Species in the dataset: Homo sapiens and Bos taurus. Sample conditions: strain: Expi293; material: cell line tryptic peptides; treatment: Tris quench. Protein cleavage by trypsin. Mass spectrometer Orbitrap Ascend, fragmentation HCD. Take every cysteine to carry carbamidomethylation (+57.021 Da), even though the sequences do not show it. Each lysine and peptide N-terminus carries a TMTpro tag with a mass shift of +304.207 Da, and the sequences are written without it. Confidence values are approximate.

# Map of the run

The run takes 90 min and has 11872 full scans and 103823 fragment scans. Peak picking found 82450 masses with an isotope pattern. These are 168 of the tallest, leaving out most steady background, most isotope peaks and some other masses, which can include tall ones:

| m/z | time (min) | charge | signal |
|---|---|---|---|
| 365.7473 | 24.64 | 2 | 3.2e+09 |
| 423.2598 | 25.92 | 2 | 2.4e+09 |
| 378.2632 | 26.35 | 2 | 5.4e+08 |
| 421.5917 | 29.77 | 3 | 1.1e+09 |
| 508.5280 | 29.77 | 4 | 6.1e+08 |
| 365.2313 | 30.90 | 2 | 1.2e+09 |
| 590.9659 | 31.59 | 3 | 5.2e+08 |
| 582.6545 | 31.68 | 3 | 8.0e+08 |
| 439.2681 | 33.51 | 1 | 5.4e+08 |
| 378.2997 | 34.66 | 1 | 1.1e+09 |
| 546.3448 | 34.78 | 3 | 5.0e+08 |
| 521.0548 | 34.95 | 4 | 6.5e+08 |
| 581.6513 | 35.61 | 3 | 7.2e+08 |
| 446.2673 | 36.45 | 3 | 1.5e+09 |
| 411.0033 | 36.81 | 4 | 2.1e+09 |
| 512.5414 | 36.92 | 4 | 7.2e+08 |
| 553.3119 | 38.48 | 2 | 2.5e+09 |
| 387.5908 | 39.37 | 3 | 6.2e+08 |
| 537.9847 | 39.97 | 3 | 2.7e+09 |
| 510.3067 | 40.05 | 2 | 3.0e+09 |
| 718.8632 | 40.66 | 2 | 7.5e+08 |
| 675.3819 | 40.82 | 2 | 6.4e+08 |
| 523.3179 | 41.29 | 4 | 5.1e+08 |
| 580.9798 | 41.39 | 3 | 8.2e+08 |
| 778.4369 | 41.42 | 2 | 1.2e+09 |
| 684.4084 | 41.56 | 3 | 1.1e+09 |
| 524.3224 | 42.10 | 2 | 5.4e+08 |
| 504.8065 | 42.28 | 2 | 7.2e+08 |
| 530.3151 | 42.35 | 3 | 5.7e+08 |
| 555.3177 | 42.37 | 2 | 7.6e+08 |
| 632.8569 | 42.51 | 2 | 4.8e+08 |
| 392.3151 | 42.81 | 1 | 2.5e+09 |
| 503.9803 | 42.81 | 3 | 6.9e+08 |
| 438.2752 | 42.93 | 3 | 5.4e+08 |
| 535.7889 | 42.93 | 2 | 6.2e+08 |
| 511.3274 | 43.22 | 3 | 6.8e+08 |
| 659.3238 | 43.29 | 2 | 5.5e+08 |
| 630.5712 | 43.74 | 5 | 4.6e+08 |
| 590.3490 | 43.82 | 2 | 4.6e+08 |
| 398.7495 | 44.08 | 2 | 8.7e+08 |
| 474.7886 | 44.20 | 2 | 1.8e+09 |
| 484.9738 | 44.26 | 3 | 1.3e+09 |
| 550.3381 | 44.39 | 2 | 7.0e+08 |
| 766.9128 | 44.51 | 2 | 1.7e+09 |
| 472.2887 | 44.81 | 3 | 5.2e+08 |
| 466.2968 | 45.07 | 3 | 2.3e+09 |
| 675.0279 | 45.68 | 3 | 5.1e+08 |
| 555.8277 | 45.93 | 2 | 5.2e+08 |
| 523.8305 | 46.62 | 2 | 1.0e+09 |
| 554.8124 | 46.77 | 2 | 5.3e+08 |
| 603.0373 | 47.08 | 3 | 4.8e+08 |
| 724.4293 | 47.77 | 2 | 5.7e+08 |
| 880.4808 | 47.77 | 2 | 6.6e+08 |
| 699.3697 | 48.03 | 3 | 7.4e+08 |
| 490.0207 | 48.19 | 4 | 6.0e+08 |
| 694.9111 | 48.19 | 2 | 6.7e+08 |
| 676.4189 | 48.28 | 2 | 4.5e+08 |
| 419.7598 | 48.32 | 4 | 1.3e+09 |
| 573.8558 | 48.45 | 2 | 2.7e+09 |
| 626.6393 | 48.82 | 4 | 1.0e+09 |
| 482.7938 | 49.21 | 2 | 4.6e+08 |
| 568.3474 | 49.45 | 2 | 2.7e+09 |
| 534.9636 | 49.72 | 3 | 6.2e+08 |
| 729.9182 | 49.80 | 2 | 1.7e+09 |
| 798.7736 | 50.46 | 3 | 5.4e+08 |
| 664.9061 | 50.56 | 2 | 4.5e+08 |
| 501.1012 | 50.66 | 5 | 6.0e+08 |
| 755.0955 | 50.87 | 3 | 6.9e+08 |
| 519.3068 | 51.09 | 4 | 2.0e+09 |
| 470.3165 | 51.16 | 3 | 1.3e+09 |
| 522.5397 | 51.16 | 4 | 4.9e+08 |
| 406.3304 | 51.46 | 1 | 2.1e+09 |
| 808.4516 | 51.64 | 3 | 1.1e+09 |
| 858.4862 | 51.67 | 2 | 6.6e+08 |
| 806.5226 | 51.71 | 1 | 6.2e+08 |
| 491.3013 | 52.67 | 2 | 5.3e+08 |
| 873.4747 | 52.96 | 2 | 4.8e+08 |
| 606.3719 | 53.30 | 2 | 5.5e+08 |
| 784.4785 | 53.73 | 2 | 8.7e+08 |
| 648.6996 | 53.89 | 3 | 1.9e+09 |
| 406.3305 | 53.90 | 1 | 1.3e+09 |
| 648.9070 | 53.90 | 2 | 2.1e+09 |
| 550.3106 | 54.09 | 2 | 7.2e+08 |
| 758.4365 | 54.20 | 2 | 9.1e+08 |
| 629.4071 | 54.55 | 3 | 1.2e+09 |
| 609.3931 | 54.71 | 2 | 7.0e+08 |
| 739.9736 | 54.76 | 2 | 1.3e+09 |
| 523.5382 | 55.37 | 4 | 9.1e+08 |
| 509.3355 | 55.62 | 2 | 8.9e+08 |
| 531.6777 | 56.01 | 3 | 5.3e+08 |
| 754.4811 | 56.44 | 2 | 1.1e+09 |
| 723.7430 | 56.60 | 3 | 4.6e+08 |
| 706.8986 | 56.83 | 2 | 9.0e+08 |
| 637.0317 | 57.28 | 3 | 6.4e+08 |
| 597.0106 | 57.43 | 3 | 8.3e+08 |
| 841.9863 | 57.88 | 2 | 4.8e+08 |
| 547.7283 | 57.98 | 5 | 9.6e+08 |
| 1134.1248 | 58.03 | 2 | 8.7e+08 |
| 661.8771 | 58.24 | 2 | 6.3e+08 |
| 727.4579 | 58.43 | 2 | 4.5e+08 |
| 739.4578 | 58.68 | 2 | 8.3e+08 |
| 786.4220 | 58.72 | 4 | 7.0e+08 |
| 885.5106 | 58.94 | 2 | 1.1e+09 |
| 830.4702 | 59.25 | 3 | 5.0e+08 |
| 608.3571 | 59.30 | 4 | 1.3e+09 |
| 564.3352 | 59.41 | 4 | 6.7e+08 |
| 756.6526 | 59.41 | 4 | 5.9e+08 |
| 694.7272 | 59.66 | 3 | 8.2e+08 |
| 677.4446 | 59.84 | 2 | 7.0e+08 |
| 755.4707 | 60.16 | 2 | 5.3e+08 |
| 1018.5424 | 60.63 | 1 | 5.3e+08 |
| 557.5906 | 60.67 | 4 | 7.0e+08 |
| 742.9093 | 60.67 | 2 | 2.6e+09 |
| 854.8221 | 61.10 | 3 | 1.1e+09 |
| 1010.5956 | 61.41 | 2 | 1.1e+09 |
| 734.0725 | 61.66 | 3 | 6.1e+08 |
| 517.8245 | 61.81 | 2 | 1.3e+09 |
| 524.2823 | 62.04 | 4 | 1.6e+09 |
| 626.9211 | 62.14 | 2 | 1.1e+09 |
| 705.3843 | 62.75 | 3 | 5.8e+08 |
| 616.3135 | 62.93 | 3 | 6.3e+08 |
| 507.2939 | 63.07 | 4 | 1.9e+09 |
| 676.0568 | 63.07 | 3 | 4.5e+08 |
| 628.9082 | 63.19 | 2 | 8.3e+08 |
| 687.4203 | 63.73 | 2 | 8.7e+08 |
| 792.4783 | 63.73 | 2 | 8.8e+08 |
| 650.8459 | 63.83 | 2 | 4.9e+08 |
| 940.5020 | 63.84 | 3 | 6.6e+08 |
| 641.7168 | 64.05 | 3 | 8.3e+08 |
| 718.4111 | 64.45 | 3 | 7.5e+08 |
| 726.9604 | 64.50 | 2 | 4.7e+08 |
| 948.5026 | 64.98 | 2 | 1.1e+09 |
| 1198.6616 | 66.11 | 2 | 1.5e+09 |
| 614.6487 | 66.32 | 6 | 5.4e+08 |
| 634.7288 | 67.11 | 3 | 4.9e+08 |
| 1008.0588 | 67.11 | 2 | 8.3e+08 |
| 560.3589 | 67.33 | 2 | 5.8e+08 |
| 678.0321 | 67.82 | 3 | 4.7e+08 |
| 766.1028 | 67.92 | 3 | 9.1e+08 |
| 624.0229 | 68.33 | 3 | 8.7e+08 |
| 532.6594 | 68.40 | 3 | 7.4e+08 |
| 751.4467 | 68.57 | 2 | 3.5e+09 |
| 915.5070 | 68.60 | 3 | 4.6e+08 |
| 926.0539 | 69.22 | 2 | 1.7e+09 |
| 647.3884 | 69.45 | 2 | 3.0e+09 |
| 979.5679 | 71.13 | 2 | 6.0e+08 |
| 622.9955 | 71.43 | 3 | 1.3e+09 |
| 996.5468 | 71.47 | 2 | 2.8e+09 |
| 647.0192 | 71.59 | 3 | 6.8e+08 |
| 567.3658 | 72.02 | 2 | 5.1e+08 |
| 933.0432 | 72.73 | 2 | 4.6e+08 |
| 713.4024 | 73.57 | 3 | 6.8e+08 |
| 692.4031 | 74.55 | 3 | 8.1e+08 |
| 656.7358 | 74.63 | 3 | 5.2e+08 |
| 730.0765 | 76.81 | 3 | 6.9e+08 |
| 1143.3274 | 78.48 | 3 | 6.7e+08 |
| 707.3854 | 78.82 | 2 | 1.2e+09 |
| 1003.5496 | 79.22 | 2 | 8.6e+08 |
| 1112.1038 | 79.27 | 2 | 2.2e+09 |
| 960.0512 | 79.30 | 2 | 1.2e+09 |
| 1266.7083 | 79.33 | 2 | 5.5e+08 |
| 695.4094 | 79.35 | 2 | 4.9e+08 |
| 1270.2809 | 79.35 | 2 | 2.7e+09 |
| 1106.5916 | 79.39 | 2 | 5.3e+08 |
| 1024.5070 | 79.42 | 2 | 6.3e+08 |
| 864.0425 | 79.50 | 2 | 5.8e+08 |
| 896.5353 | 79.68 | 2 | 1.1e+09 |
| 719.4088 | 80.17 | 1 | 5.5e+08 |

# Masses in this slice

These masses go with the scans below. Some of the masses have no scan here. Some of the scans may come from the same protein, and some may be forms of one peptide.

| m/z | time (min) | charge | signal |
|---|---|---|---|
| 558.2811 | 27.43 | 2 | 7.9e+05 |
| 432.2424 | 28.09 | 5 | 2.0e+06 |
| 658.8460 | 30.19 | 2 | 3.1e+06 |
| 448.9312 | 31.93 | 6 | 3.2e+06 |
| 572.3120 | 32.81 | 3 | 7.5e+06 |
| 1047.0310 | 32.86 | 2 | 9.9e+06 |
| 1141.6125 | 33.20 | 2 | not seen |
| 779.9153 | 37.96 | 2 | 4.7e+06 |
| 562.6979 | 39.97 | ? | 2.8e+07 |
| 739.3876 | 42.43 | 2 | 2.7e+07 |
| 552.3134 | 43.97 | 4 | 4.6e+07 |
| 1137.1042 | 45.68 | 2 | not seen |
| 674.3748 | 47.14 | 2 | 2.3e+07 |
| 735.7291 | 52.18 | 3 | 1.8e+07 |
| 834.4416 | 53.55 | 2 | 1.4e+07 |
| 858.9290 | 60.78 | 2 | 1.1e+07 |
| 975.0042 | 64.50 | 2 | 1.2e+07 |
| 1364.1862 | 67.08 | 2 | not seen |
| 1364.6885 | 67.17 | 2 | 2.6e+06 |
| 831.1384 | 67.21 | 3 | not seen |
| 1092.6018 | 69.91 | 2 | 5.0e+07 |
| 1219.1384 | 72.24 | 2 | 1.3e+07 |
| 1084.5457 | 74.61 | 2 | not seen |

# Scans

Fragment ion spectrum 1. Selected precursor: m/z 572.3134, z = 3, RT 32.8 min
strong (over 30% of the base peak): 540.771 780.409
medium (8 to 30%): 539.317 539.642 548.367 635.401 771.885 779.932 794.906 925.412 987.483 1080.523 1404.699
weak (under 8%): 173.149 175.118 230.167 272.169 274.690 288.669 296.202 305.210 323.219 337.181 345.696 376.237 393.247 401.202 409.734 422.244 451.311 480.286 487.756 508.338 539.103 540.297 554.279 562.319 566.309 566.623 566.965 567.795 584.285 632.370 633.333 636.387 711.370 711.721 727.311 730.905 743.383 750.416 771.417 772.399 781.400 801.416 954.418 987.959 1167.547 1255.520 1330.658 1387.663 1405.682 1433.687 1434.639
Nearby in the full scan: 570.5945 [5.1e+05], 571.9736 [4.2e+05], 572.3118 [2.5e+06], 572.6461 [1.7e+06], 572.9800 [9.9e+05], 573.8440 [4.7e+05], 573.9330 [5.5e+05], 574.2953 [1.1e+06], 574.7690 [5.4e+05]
Best candidate: RDNQFDSPK
Probability: 95%
From: Insulin receptor substrate 4 (IRS4, O14654)
Peak annotations: 274.69 -> y2++, 288.67 -> b2++, 305.21 -> whole tag, 337.18 -> b3-NH3++, 345.70 -> b3++, 401.20 -> b4-NH3++, 409.73 -> b4++, 451.31 -> y1+, 540.77 -> b6++, 548.37 -> y2+, 566.31 -> precursor-H2O+++, 584.29 -> b7++, 635.40 -> y3+, 750.42 -> y4+, 801.42 -> b4-NH3+, 1080.52 -> b6+, 1167.55 -> b7+

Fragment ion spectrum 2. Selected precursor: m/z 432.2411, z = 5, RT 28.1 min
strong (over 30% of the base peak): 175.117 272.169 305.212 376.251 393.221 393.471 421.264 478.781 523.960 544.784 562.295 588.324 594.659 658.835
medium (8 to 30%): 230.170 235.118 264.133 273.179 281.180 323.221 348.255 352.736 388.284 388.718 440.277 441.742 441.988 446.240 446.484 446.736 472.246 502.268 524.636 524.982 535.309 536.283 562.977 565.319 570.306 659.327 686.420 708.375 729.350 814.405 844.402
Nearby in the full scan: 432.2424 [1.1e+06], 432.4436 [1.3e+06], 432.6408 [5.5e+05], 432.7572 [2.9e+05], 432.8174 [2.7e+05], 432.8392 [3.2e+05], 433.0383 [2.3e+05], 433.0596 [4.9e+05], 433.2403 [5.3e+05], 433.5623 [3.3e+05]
Best candidate: APDNRETLDHKPR
Probability: 99%
From: Dolichyl-diphosphooligosaccharide--protein glycosyltransferase subunit STT3B (STT3B, Q8TCJ2)
Peak annotations: 175.12 -> y1+, 272.17 -> y2+, 281.18 -> y4+++, 305.21 -> whole tag, 348.26 -> a1+, 352.74 -> y3++, 376.25 -> b1+, 421.26 -> y4++, 478.78 -> y5++, 523.96 -> y10+++, 536.28 -> b7-NH3++, 544.78 -> b7++, 562.30 -> y11+++, 570.31 -> b3-H2O+, 588.32 -> b3+, 594.66 -> y12+++, 658.84 -> b9++

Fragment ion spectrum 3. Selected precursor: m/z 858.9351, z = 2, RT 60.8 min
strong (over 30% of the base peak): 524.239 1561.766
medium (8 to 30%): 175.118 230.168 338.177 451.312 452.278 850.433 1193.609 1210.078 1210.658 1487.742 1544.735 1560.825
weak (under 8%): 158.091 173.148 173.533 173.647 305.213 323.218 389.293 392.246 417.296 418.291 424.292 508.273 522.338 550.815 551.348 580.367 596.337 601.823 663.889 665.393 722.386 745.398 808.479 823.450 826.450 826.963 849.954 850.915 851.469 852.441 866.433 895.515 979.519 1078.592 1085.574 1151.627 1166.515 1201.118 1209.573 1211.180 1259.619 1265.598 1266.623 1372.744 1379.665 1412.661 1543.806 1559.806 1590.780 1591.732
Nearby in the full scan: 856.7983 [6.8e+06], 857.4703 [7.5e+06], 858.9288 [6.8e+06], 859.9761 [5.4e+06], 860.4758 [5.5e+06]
Best candidate: FVNWQVDGEYR
Probability: 99%
From: Mitochondrial import receptor subunit TOM40 homolog (TOMM40, O96008)
Peak annotations: 158.09 -> y1-NH3+, 175.12 -> y1+, 305.21 -> whole tag, 338.18 -> y2+, 424.29 -> a1+, 452.28 -> b1+, 524.24 -> y4+, 551.35 -> b2+, 665.39 -> b3+, 850.43 -> precursor-NH3++, 851.47 -> b4+, 979.52 -> b5+, 1078.59 -> b6+, 1166.52 -> y9+, 1193.61 -> b7+, 1265.60 -> y10+, 1379.67 -> b9+

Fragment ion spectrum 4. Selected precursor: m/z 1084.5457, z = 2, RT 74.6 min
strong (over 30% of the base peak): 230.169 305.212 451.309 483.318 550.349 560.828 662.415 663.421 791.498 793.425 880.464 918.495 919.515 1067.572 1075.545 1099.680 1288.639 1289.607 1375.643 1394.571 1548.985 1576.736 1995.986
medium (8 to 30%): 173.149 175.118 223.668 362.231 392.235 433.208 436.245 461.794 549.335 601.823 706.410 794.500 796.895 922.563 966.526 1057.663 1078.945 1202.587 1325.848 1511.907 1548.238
Best candidate: SSLNSSPWSGLMALGNSR
Probability: 90%
From: Dolichyl-diphosphooligosaccharide--protein glycosyltransferase subunit STT3B (STT3B, Q8TCJ2)
Peak annotations: 175.12 -> y1+, 305.21 -> whole tag, 433.21 -> y4+, 706.41 -> b4+, 793.43 -> b5+, 880.46 -> b6+, 918.50 -> y9+, 1075.55 -> precursor-H2O++, 1288.64 -> y12+, 1375.64 -> y13+, 1576.74 -> y15+

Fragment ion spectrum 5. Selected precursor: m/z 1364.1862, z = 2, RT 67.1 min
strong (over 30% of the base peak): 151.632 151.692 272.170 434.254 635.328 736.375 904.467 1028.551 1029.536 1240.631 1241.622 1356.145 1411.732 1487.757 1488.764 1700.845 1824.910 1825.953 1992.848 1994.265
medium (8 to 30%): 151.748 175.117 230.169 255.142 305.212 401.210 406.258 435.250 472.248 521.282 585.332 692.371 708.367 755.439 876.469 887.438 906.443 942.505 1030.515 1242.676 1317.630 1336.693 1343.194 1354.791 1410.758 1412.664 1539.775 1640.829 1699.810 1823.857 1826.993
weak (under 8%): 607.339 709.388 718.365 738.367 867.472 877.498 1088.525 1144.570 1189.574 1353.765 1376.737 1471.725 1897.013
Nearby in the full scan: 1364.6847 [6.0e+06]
Best candidate: ESNTPAPSTQGLPDSWGIIAEPR
Probability: 99%
From: Insulin receptor substrate 4 (IRS4, O14654)
Peak annotations: 175.12 -> y1+, 255.14 -> y2-NH3+, 272.17 -> y2+, 305.21 -> whole tag, 401.21 -> y3+, 406.26 -> a1+, 434.25 -> b1+, 472.25 -> y4+, 521.28 -> b2+, 585.33 -> y5+, 607.34 -> a3+, 635.33 -> b3+, 718.37 -> b4-H2O+, 736.38 -> b4+, 755.44 -> y7+, 876.47 -> a6+, 887.44 -> b6-NH3+, 904.47 -> b6+, 1028.55 -> y9+, 1189.57 -> b9+, 1240.63 -> y11+, 1317.63 -> b10+, 1336.69 -> y12-NH3+, 1487.76 -> b12+, 1488.76 -> b12+ 13C, 1699.81 -> b14+

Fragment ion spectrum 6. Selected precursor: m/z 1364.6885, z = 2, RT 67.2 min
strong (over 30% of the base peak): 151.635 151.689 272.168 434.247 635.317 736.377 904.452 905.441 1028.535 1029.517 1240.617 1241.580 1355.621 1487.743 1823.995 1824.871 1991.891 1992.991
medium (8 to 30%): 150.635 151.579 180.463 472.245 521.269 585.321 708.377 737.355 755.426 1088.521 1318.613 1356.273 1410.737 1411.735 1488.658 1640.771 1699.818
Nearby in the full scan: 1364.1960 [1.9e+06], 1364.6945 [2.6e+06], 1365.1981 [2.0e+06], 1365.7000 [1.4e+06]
Best candidate: ESNTPAPSTQGLPDSWGIIAEPR with an M+1 precursor
Probability: 90%
From: Insulin receptor substrate 4 (IRS4, O14654)
Peak annotations: 272.17 -> y2+, 434.25 -> b1+, 472.25 -> y4+, 585.32 -> y5+, 635.32 -> b3+, 708.38 -> a4+, 736.38 -> b4+, 755.43 -> y7+, 904.45 -> b6+, 1028.54 -> y9+, 1088.52 -> b8+, 1240.62 -> y11+, 1410.74 -> y13+, 1411.74 -> y13+ 13C, 1487.74 -> b12+, 1699.82 -> b14+

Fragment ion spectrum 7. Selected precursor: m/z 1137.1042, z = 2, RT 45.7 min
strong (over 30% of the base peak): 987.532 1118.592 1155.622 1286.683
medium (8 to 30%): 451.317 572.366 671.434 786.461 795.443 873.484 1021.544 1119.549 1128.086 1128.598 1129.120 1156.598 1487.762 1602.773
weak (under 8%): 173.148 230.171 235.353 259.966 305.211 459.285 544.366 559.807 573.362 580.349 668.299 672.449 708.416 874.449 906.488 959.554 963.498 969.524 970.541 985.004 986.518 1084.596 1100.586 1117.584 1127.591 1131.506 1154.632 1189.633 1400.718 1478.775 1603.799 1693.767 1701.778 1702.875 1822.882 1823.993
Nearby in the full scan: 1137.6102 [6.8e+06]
Best candidate: PGLVDSNPAPPESQEK
Probability: 99%
From: Cytochrome c oxidase copper chaperone (COX17, Q14061)
Peak annotations: 305.21 -> whole tag, 451.32 -> y1+, 459.29 -> b2+, 544.37 -> a3+, 572.37 -> b3+, 580.35 -> y2+, 671.43 -> b4+, 708.42 -> y3+, 786.46 -> b5+, 795.44 -> y4+, 873.48 -> b6+, 906.49 -> y5-H2O+, 969.52 -> b7-H2O+, 987.53 -> b7+, 1021.54 -> y6+, 1084.60 -> b8+, 1100.59 -> y7-H2O+, 1118.59 -> y7+, 1128.09 -> precursor-H2O++, 1128.60 -> precursor-NH3++, 1155.62 -> b9+, 1189.63 -> y8+, 1286.68 -> y9+, 1400.72 -> y10+, 1478.78 -> b12+, 1487.76 -> y11+, 1602.77 -> y12+, 1822.88 -> b15+

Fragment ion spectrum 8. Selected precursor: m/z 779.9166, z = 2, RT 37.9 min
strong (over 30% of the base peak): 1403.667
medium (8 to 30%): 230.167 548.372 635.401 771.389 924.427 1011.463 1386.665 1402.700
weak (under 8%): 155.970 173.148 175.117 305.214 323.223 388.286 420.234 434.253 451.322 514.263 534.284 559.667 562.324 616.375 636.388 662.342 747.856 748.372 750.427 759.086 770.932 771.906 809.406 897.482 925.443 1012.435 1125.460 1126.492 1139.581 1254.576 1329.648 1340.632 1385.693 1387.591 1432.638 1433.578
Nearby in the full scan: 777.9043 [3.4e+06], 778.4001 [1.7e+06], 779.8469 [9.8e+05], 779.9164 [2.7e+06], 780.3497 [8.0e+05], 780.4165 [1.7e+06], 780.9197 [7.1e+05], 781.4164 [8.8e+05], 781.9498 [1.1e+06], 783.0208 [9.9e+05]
Compared with scan 1, this peptide measures about 156.10 Da lighter. Recurring here: scan 1's y1+, y2+, y3+ and y4+. Moved by the same mass: scan 1's b6+ to 924.43 (b5+ here), b7+ to 1011.46 (b6+ here).
Best candidate: DNQFDSPK
Probability: 99%
From: Insulin receptor substrate 4 (IRS4, O14654)
Peak annotations: 305.21 -> whole tag, 420.23 -> b1+, 451.32 -> y1+, 534.28 -> b2+, 548.37 -> y2+, 635.40 -> y3+, 662.34 -> b3+, 750.43 -> y4+, 771.39 -> precursor-NH3++, 809.41 -> b4+, 897.48 -> y5+, 924.43 -> b5+, 1011.46 -> b6+, 1139.58 -> y7+

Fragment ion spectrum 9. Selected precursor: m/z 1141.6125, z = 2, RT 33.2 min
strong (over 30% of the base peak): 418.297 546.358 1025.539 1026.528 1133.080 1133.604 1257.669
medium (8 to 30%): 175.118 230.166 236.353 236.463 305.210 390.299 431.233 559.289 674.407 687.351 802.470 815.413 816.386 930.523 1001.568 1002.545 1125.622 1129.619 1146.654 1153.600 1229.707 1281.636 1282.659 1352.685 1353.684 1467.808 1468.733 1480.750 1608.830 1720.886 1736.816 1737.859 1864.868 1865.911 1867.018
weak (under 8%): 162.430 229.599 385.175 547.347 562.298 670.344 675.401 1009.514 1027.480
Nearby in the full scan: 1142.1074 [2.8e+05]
Best candidate: LQQQQAQQPLQQQQQR
Probability: 99%
From: Integrator complex subunit 7 (INTS7, Q9NVH2)
Peak annotations: 175.12 -> y1+, 305.21 -> whole tag, 390.30 -> a1+, 418.30 -> b1+, 431.23 -> y3+, 546.36 -> b2+, 559.29 -> y4+, 674.41 -> b3+, 687.35 -> y5+, 802.47 -> b4+, 815.41 -> y6+, 930.52 -> b5+, 1001.57 -> b6+, 1025.54 -> y8+, 1129.62 -> b7+, 1133.08 -> precursor-NH3++, 1153.60 -> y9+, 1257.67 -> b8+, 1281.64 -> y10+, 1352.69 -> y11+, 1353.68 -> y11+ 13C, 1467.81 -> b10+, 1480.75 -> y12+, 1608.83 -> y13+

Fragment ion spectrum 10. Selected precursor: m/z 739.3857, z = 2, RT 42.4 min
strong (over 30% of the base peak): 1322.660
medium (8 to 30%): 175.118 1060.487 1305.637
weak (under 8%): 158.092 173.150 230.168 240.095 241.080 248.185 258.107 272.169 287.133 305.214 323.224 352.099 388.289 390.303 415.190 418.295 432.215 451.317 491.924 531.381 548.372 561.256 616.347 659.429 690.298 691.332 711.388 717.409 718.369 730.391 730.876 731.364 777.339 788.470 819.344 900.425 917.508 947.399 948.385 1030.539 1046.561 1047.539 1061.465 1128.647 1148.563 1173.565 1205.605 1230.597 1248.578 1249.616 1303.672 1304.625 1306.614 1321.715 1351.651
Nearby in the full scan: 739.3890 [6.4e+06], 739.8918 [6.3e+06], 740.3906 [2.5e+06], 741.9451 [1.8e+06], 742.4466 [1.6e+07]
Best candidate: LLQEEEQER
Probability: 99%
From: Insulin receptor substrate 4 (IRS4, O14654)
Peak annotations: 158.09 -> y1-NH3+, 175.12 -> y1+, 287.13 -> y2-NH3+, 305.21 -> whole tag, 390.30 -> a1+, 415.19 -> y3-NH3+, 418.30 -> b1+, 432.22 -> y3+, 531.38 -> b2+, 561.26 -> y4+, 659.43 -> b3+, 690.30 -> y5+, 730.39 -> precursor-H2O++, 730.88 -> precursor-NH3++, 788.47 -> b4+, 819.34 -> y6+, 917.51 -> b5+, 947.40 -> y7+, 1046.56 -> b6+, 1060.49 -> y8+, 1303.67 -> b8+

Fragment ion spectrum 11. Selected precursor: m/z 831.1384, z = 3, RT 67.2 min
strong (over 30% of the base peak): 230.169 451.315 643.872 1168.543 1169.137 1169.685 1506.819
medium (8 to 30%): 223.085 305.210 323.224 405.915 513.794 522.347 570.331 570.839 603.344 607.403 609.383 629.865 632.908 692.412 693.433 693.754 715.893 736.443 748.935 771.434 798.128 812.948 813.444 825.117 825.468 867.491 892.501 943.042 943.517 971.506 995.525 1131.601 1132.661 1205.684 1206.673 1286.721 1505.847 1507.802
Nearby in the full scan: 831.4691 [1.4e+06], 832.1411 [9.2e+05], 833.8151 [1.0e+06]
Best candidate: CKELFPIQMEGVK
Probability: 99%
From: Mitochondrial import receptor subunit TOM40 homolog (TOMM40, O96008)
Peak annotations: 305.21 -> whole tag, 451.32 -> y1+, 513.79 -> b3++, 570.33 -> b4++, 603.34 -> y8++, 607.40 -> y3+, 643.87 -> b5++, 692.41 -> b6++, 736.44 -> y4+, 748.94 -> b7++, 812.95 -> b8++, 813.44 -> b8++ 13C, 825.12 -> precursor-H2O+++, 825.47 -> precursor-NH3+++, 867.49 -> y5+, 971.51 -> b11++, 995.53 -> y6+, 1205.68 -> y8+, 1286.72 -> b5+

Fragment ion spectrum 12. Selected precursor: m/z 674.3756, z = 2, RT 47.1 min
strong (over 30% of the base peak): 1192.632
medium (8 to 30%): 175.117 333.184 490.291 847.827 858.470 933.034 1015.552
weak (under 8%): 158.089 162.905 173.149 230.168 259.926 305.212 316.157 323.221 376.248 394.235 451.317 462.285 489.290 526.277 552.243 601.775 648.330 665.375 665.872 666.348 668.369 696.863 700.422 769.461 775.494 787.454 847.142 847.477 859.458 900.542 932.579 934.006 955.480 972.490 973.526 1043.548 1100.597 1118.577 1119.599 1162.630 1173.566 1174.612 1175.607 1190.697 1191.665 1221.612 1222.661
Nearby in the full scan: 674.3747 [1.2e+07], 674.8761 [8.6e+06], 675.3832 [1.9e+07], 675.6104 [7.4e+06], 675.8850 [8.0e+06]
Best candidate: ANPLSLDSAR
Probability: 99%
From: Insulin receptor substrate 4 (IRS4, O14654)
Peak annotations: 158.09 -> y1-NH3+, 175.12 -> y1+, 305.21 -> whole tag, 316.16 -> y3-NH3+, 333.18 -> y3+, 376.25 -> b1+, 490.29 -> b2+, 648.33 -> y6+, 665.38 -> precursor-H2O++, 665.87 -> precursor-NH3++, 700.42 -> b4+, 787.45 -> b5+, 858.47 -> y8+, 900.54 -> b6+, 955.48 -> y9-NH3+, 972.49 -> y9+, 1015.55 -> b7+

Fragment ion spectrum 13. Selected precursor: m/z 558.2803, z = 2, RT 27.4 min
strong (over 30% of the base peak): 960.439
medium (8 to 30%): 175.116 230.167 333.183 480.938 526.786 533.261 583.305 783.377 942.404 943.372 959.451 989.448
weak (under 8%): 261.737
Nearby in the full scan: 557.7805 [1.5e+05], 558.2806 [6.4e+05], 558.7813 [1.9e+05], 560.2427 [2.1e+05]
Best candidate: YDAETGR
Probability: 90%
From: Insulin receptor substrate 4 (IRS4, O14654)
Peak annotations: 175.12 -> y1+, 333.18 -> y3+, 533.26 -> y5+, 583.31 -> b2+, 783.38 -> b4+

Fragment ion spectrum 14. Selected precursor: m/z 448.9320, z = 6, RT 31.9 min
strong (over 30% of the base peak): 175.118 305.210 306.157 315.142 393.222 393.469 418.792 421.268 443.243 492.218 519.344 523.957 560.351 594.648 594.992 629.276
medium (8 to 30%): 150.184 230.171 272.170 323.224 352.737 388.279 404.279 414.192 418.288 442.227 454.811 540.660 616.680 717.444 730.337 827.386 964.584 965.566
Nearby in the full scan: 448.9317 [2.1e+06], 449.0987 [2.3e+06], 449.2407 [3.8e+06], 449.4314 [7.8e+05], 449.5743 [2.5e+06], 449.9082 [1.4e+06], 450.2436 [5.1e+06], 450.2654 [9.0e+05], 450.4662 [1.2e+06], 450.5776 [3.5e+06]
Against scan 2, this peptide measures about 531.38 Da heavier. Recurring here: that scan's y1+, y2+, y3++, y4++, y10+++ and y12+++.
Best candidate: VKAPDNRETLDHKPR
Probability: 99%
From: Dolichyl-diphosphooligosaccharide--protein glycosyltransferase subunit STT3B (STT3B, Q8TCJ2)
Peak annotations: 175.12 -> y1+, 272.17 -> y2+, 305.21 -> whole tag, 352.74 -> y3++, 404.28 -> b1+, 418.79 -> b2++, 421.27 -> y4++, 523.96 -> y10+++, 560.35 -> b5++, 594.65 -> y12+++, 616.68 -> b11+++

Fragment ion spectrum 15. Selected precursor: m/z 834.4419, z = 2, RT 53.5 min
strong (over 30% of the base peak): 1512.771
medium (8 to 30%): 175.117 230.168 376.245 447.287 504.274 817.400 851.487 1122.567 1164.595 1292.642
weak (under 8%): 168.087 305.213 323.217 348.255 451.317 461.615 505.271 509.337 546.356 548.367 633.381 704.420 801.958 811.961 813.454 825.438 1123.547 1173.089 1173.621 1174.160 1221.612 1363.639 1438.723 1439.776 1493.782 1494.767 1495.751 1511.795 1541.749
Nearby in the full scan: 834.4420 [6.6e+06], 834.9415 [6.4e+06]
Best candidate: AAVSAFPTDSLER
Probability: 99%
From: Insulin receptor substrate 4 (IRS4, O14654)
Peak annotations: 175.12 -> y1+, 305.21 -> whole tag, 348.26 -> a1+, 376.25 -> b1+, 447.29 -> b2+, 504.27 -> y4+, 546.36 -> b3+, 633.38 -> b4+, 704.42 -> b5+, 817.40 -> y7+, 825.44 -> precursor-H2O++, 851.49 -> b6+, 1164.60 -> b9+, 1221.61 -> y11+, 1292.64 -> y12+, 1493.78 -> b12+

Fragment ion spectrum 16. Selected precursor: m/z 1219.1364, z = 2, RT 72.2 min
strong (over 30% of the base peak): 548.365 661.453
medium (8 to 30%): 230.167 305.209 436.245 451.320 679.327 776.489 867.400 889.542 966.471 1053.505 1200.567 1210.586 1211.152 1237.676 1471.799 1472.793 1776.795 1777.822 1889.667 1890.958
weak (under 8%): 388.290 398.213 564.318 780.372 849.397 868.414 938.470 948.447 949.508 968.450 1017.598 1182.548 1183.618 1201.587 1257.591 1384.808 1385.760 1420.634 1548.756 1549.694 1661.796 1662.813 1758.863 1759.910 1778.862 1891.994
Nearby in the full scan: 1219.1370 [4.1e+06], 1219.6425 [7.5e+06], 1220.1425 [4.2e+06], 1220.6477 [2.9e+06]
Best candidate: MQDTSVSFGYQLDLPK
Probability: 99%
From: Mitochondrial import receptor subunit TOM40 homolog (TOMM40, O96008)
Peak annotations: 305.21 -> whole tag, 436.25 -> b1+, 451.32 -> y1+, 548.37 -> y2+, 564.32 -> b2+, 661.45 -> y3+, 679.33 -> b3+, 776.49 -> y4+, 780.37 -> b4+, 849.40 -> b5-H2O+, 867.40 -> b5+, 889.54 -> y5+, 966.47 -> b6+, 1017.60 -> y6+, 1053.51 -> b7+, 1182.55 -> b8-H2O+, 1200.57 -> b8+, 1237.68 -> y8+, 1257.59 -> b9+, 1420.63 -> b10+, 1471.80 -> y10+, 1472.79 -> y10+ 13C, 1548.76 -> b11+, 1661.80 -> b12+, 1662.81 -> b12+ 13C, 1758.86 -> b13-H2O+, 1776.80 -> b13+

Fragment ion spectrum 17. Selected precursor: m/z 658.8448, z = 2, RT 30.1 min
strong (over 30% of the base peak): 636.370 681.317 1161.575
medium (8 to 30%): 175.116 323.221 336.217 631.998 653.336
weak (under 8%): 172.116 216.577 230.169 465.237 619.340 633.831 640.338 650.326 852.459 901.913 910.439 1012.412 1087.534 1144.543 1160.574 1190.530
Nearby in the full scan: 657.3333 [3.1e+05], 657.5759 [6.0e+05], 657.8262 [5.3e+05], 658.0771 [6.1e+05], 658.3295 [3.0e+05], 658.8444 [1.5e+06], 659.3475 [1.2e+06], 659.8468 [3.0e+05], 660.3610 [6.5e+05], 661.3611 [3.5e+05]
Best candidate: CSEPPPVAR
Probability: 90%
From: Insulin receptor substrate 4 (IRS4, O14654)
Peak annotations: 175.12 -> y1+, 465.24 -> b1+, 619.34 -> y6-NH3+, 636.37 -> y6+, 650.33 -> precursor-NH3++, 681.32 -> b3+, 852.46 -> y8+

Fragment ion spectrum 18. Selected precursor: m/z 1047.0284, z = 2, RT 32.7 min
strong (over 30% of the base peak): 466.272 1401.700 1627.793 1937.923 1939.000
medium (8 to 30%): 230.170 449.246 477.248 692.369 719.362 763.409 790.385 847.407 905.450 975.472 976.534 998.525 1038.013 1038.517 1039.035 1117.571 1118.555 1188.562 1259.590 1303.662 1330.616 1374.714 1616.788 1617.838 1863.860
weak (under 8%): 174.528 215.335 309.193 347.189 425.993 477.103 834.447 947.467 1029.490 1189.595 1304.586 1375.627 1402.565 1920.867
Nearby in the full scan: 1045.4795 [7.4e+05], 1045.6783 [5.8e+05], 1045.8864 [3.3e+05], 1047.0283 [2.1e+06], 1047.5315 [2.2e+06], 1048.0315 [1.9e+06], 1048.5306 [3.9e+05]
Best candidate: GDNQAGGAAAAAAAPEPPPR
Probability: 99%
From: Insulin receptor substrate 4 (IRS4, O14654)
Peak annotations: 449.25 -> y4-NH3+, 466.27 -> y4+, 692.37 -> y6+, 719.36 -> b4+, 763.41 -> y7+, 834.45 -> y8+, 847.41 -> b6+, 975.47 -> b8+, 976.53 -> y10+, 1029.49 -> b9-NH3+, 1038.01 -> precursor-H2O++, 1038.52 -> precursor-NH3++, 1117.57 -> b10+, 1303.66 -> y15+, 1374.71 -> y16+, 1401.70 -> b14+, 1616.79 -> y18+, 1627.79 -> b16+

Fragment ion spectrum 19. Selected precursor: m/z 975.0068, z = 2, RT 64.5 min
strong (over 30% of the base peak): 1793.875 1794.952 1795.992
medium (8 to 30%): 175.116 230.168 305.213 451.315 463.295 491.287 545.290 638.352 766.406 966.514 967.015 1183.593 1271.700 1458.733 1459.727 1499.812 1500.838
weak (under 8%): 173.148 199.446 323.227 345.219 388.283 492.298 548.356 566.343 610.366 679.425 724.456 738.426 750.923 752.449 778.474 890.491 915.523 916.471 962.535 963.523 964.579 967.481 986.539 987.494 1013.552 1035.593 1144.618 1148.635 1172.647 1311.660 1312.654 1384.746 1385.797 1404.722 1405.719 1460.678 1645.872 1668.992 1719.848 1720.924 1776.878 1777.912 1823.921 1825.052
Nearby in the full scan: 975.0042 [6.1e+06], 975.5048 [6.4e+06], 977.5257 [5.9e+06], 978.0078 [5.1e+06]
Best candidate: WFQPVANAADAEAVR
Probability: 99%
From: Insulin receptor substrate 4 (IRS4, O14654)
Peak annotations: 175.12 -> y1+, 305.21 -> whole tag, 345.22 -> y3+, 463.30 -> a1+, 491.29 -> b1+, 545.29 -> y5+, 610.37 -> a2+, 638.35 -> b2+, 738.43 -> a3+, 766.41 -> b3+, 962.54 -> b5+, 966.51 -> precursor-NH3++, 967.02 -> precursor-NH3++ 13C, 987.49 -> y10+, 1183.59 -> y12+, 1271.70 -> b9-H2O+, 1311.66 -> y13+, 1312.65 -> y13+ 13C, 1404.72 -> b10+, 1405.72 -> b10+ 13C, 1458.73 -> y14+, 1459.73 -> y14+ 13C

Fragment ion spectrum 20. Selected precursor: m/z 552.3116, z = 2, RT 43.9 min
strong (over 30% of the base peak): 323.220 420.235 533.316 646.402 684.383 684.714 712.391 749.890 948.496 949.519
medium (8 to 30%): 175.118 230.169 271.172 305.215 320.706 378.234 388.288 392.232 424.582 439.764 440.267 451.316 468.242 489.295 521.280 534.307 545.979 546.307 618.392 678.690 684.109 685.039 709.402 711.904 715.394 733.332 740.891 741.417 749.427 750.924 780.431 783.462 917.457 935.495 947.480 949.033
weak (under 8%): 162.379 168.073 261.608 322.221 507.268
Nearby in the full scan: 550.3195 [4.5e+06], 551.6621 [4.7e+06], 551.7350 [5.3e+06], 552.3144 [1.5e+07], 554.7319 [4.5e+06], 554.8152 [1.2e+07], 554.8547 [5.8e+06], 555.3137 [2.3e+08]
Best candidate: unknown

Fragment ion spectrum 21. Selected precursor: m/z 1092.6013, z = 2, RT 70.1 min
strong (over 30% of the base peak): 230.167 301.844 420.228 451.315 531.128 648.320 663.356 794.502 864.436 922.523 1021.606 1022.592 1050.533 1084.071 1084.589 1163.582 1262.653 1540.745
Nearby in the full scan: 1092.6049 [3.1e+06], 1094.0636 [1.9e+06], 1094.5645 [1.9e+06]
Best candidate: GSVDSNWIVGATLEK
Probability: 99%
From: Mitochondrial import receptor subunit TOM40 homolog (TOMM40, O96008)
Peak annotations: 451.32 -> y1+, 663.36 -> b4+, 794.50 -> y4+, 864.44 -> b6+, 1021.61 -> y7+, 1050.53 -> b7+, 1084.07 -> precursor-NH3++, 1163.58 -> b8+, 1262.65 -> b9+

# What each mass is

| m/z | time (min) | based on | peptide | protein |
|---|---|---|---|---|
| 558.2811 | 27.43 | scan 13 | YDAETGR | IRS4 |
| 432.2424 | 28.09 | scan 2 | APDNRETLDHKPR | STT3B |
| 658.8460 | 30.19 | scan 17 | CSEPPPVAR | IRS4 |
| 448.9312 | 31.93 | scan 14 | VKAPDNRETLDHKPR | STT3B |
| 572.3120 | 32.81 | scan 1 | RDNQFDSPK | IRS4 |
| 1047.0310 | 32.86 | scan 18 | GDNQAGGAAAAAAAPEPPPR | IRS4 |
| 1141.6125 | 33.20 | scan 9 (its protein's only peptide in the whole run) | LQQQQAQQPLQQQQQR | INTS7 (rests on one peptide) |
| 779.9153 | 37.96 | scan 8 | DNQFDSPK | IRS4 |
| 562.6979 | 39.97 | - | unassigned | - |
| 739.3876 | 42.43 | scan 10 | LLQEEEQER | IRS4 |
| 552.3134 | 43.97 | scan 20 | unassigned | - |
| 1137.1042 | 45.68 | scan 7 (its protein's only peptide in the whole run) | PGLVDSNPAPPESQEK | COX17 (rests on one peptide) |
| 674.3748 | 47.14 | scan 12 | ANPLSLDSAR | IRS4 |
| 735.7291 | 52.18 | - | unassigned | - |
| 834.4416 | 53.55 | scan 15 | AAVSAFPTDSLER | IRS4 |
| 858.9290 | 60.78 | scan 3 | FVNWQVDGEYR | TOMM40 |
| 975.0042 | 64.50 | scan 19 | WFQPVANAADAEAVR | IRS4 |
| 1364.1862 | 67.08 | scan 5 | ESNTPAPSTQGLPDSWGIIAEPR | IRS4 |
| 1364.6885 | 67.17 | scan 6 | ESNTPAPSTQGLPDSWGIIAEPR with an M+1 precursor | IRS4 |
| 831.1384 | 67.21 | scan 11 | CKELFPIQMEGVK | TOMM40 |
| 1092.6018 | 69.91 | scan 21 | GSVDSNWIVGATLEK | TOMM40 |
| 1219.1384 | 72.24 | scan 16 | MQDTSVSFGYQLDLPK | TOMM40 |
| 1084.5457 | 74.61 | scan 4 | SSLNSSPWSGLMALGNSR | STT3B |

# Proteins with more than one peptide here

- Scans 1, 5, 6, 8, 10, 12, 13, 15, 17, 18 and 19: 10 peptides of Insulin receptor substrate 4 (IRS4, O14654). These scans cover residues 930-952, 985-994, 1038-1044, 1065-1082, 1098-1110, 1162-1176, 1199-1218 and 1246-1254 of its 1257 residues.
- Scans 2, 4 and 14: 3 peptides of Dolichyl-diphosphooligosaccharide--protein glycosyltransferase subunit STT3B (STT3B, Q8TCJ2). These scans cover residues 13-30 and 772-786 of its 826 residues.
- Scans 3, 11, 16 and 21: 4 peptides of Mitochondrial import receptor subunit TOM40 homolog (TOMM40, O96008). These scans cover residues 90-102, 185-195, 294-309 and 316-330 of its 361 residues.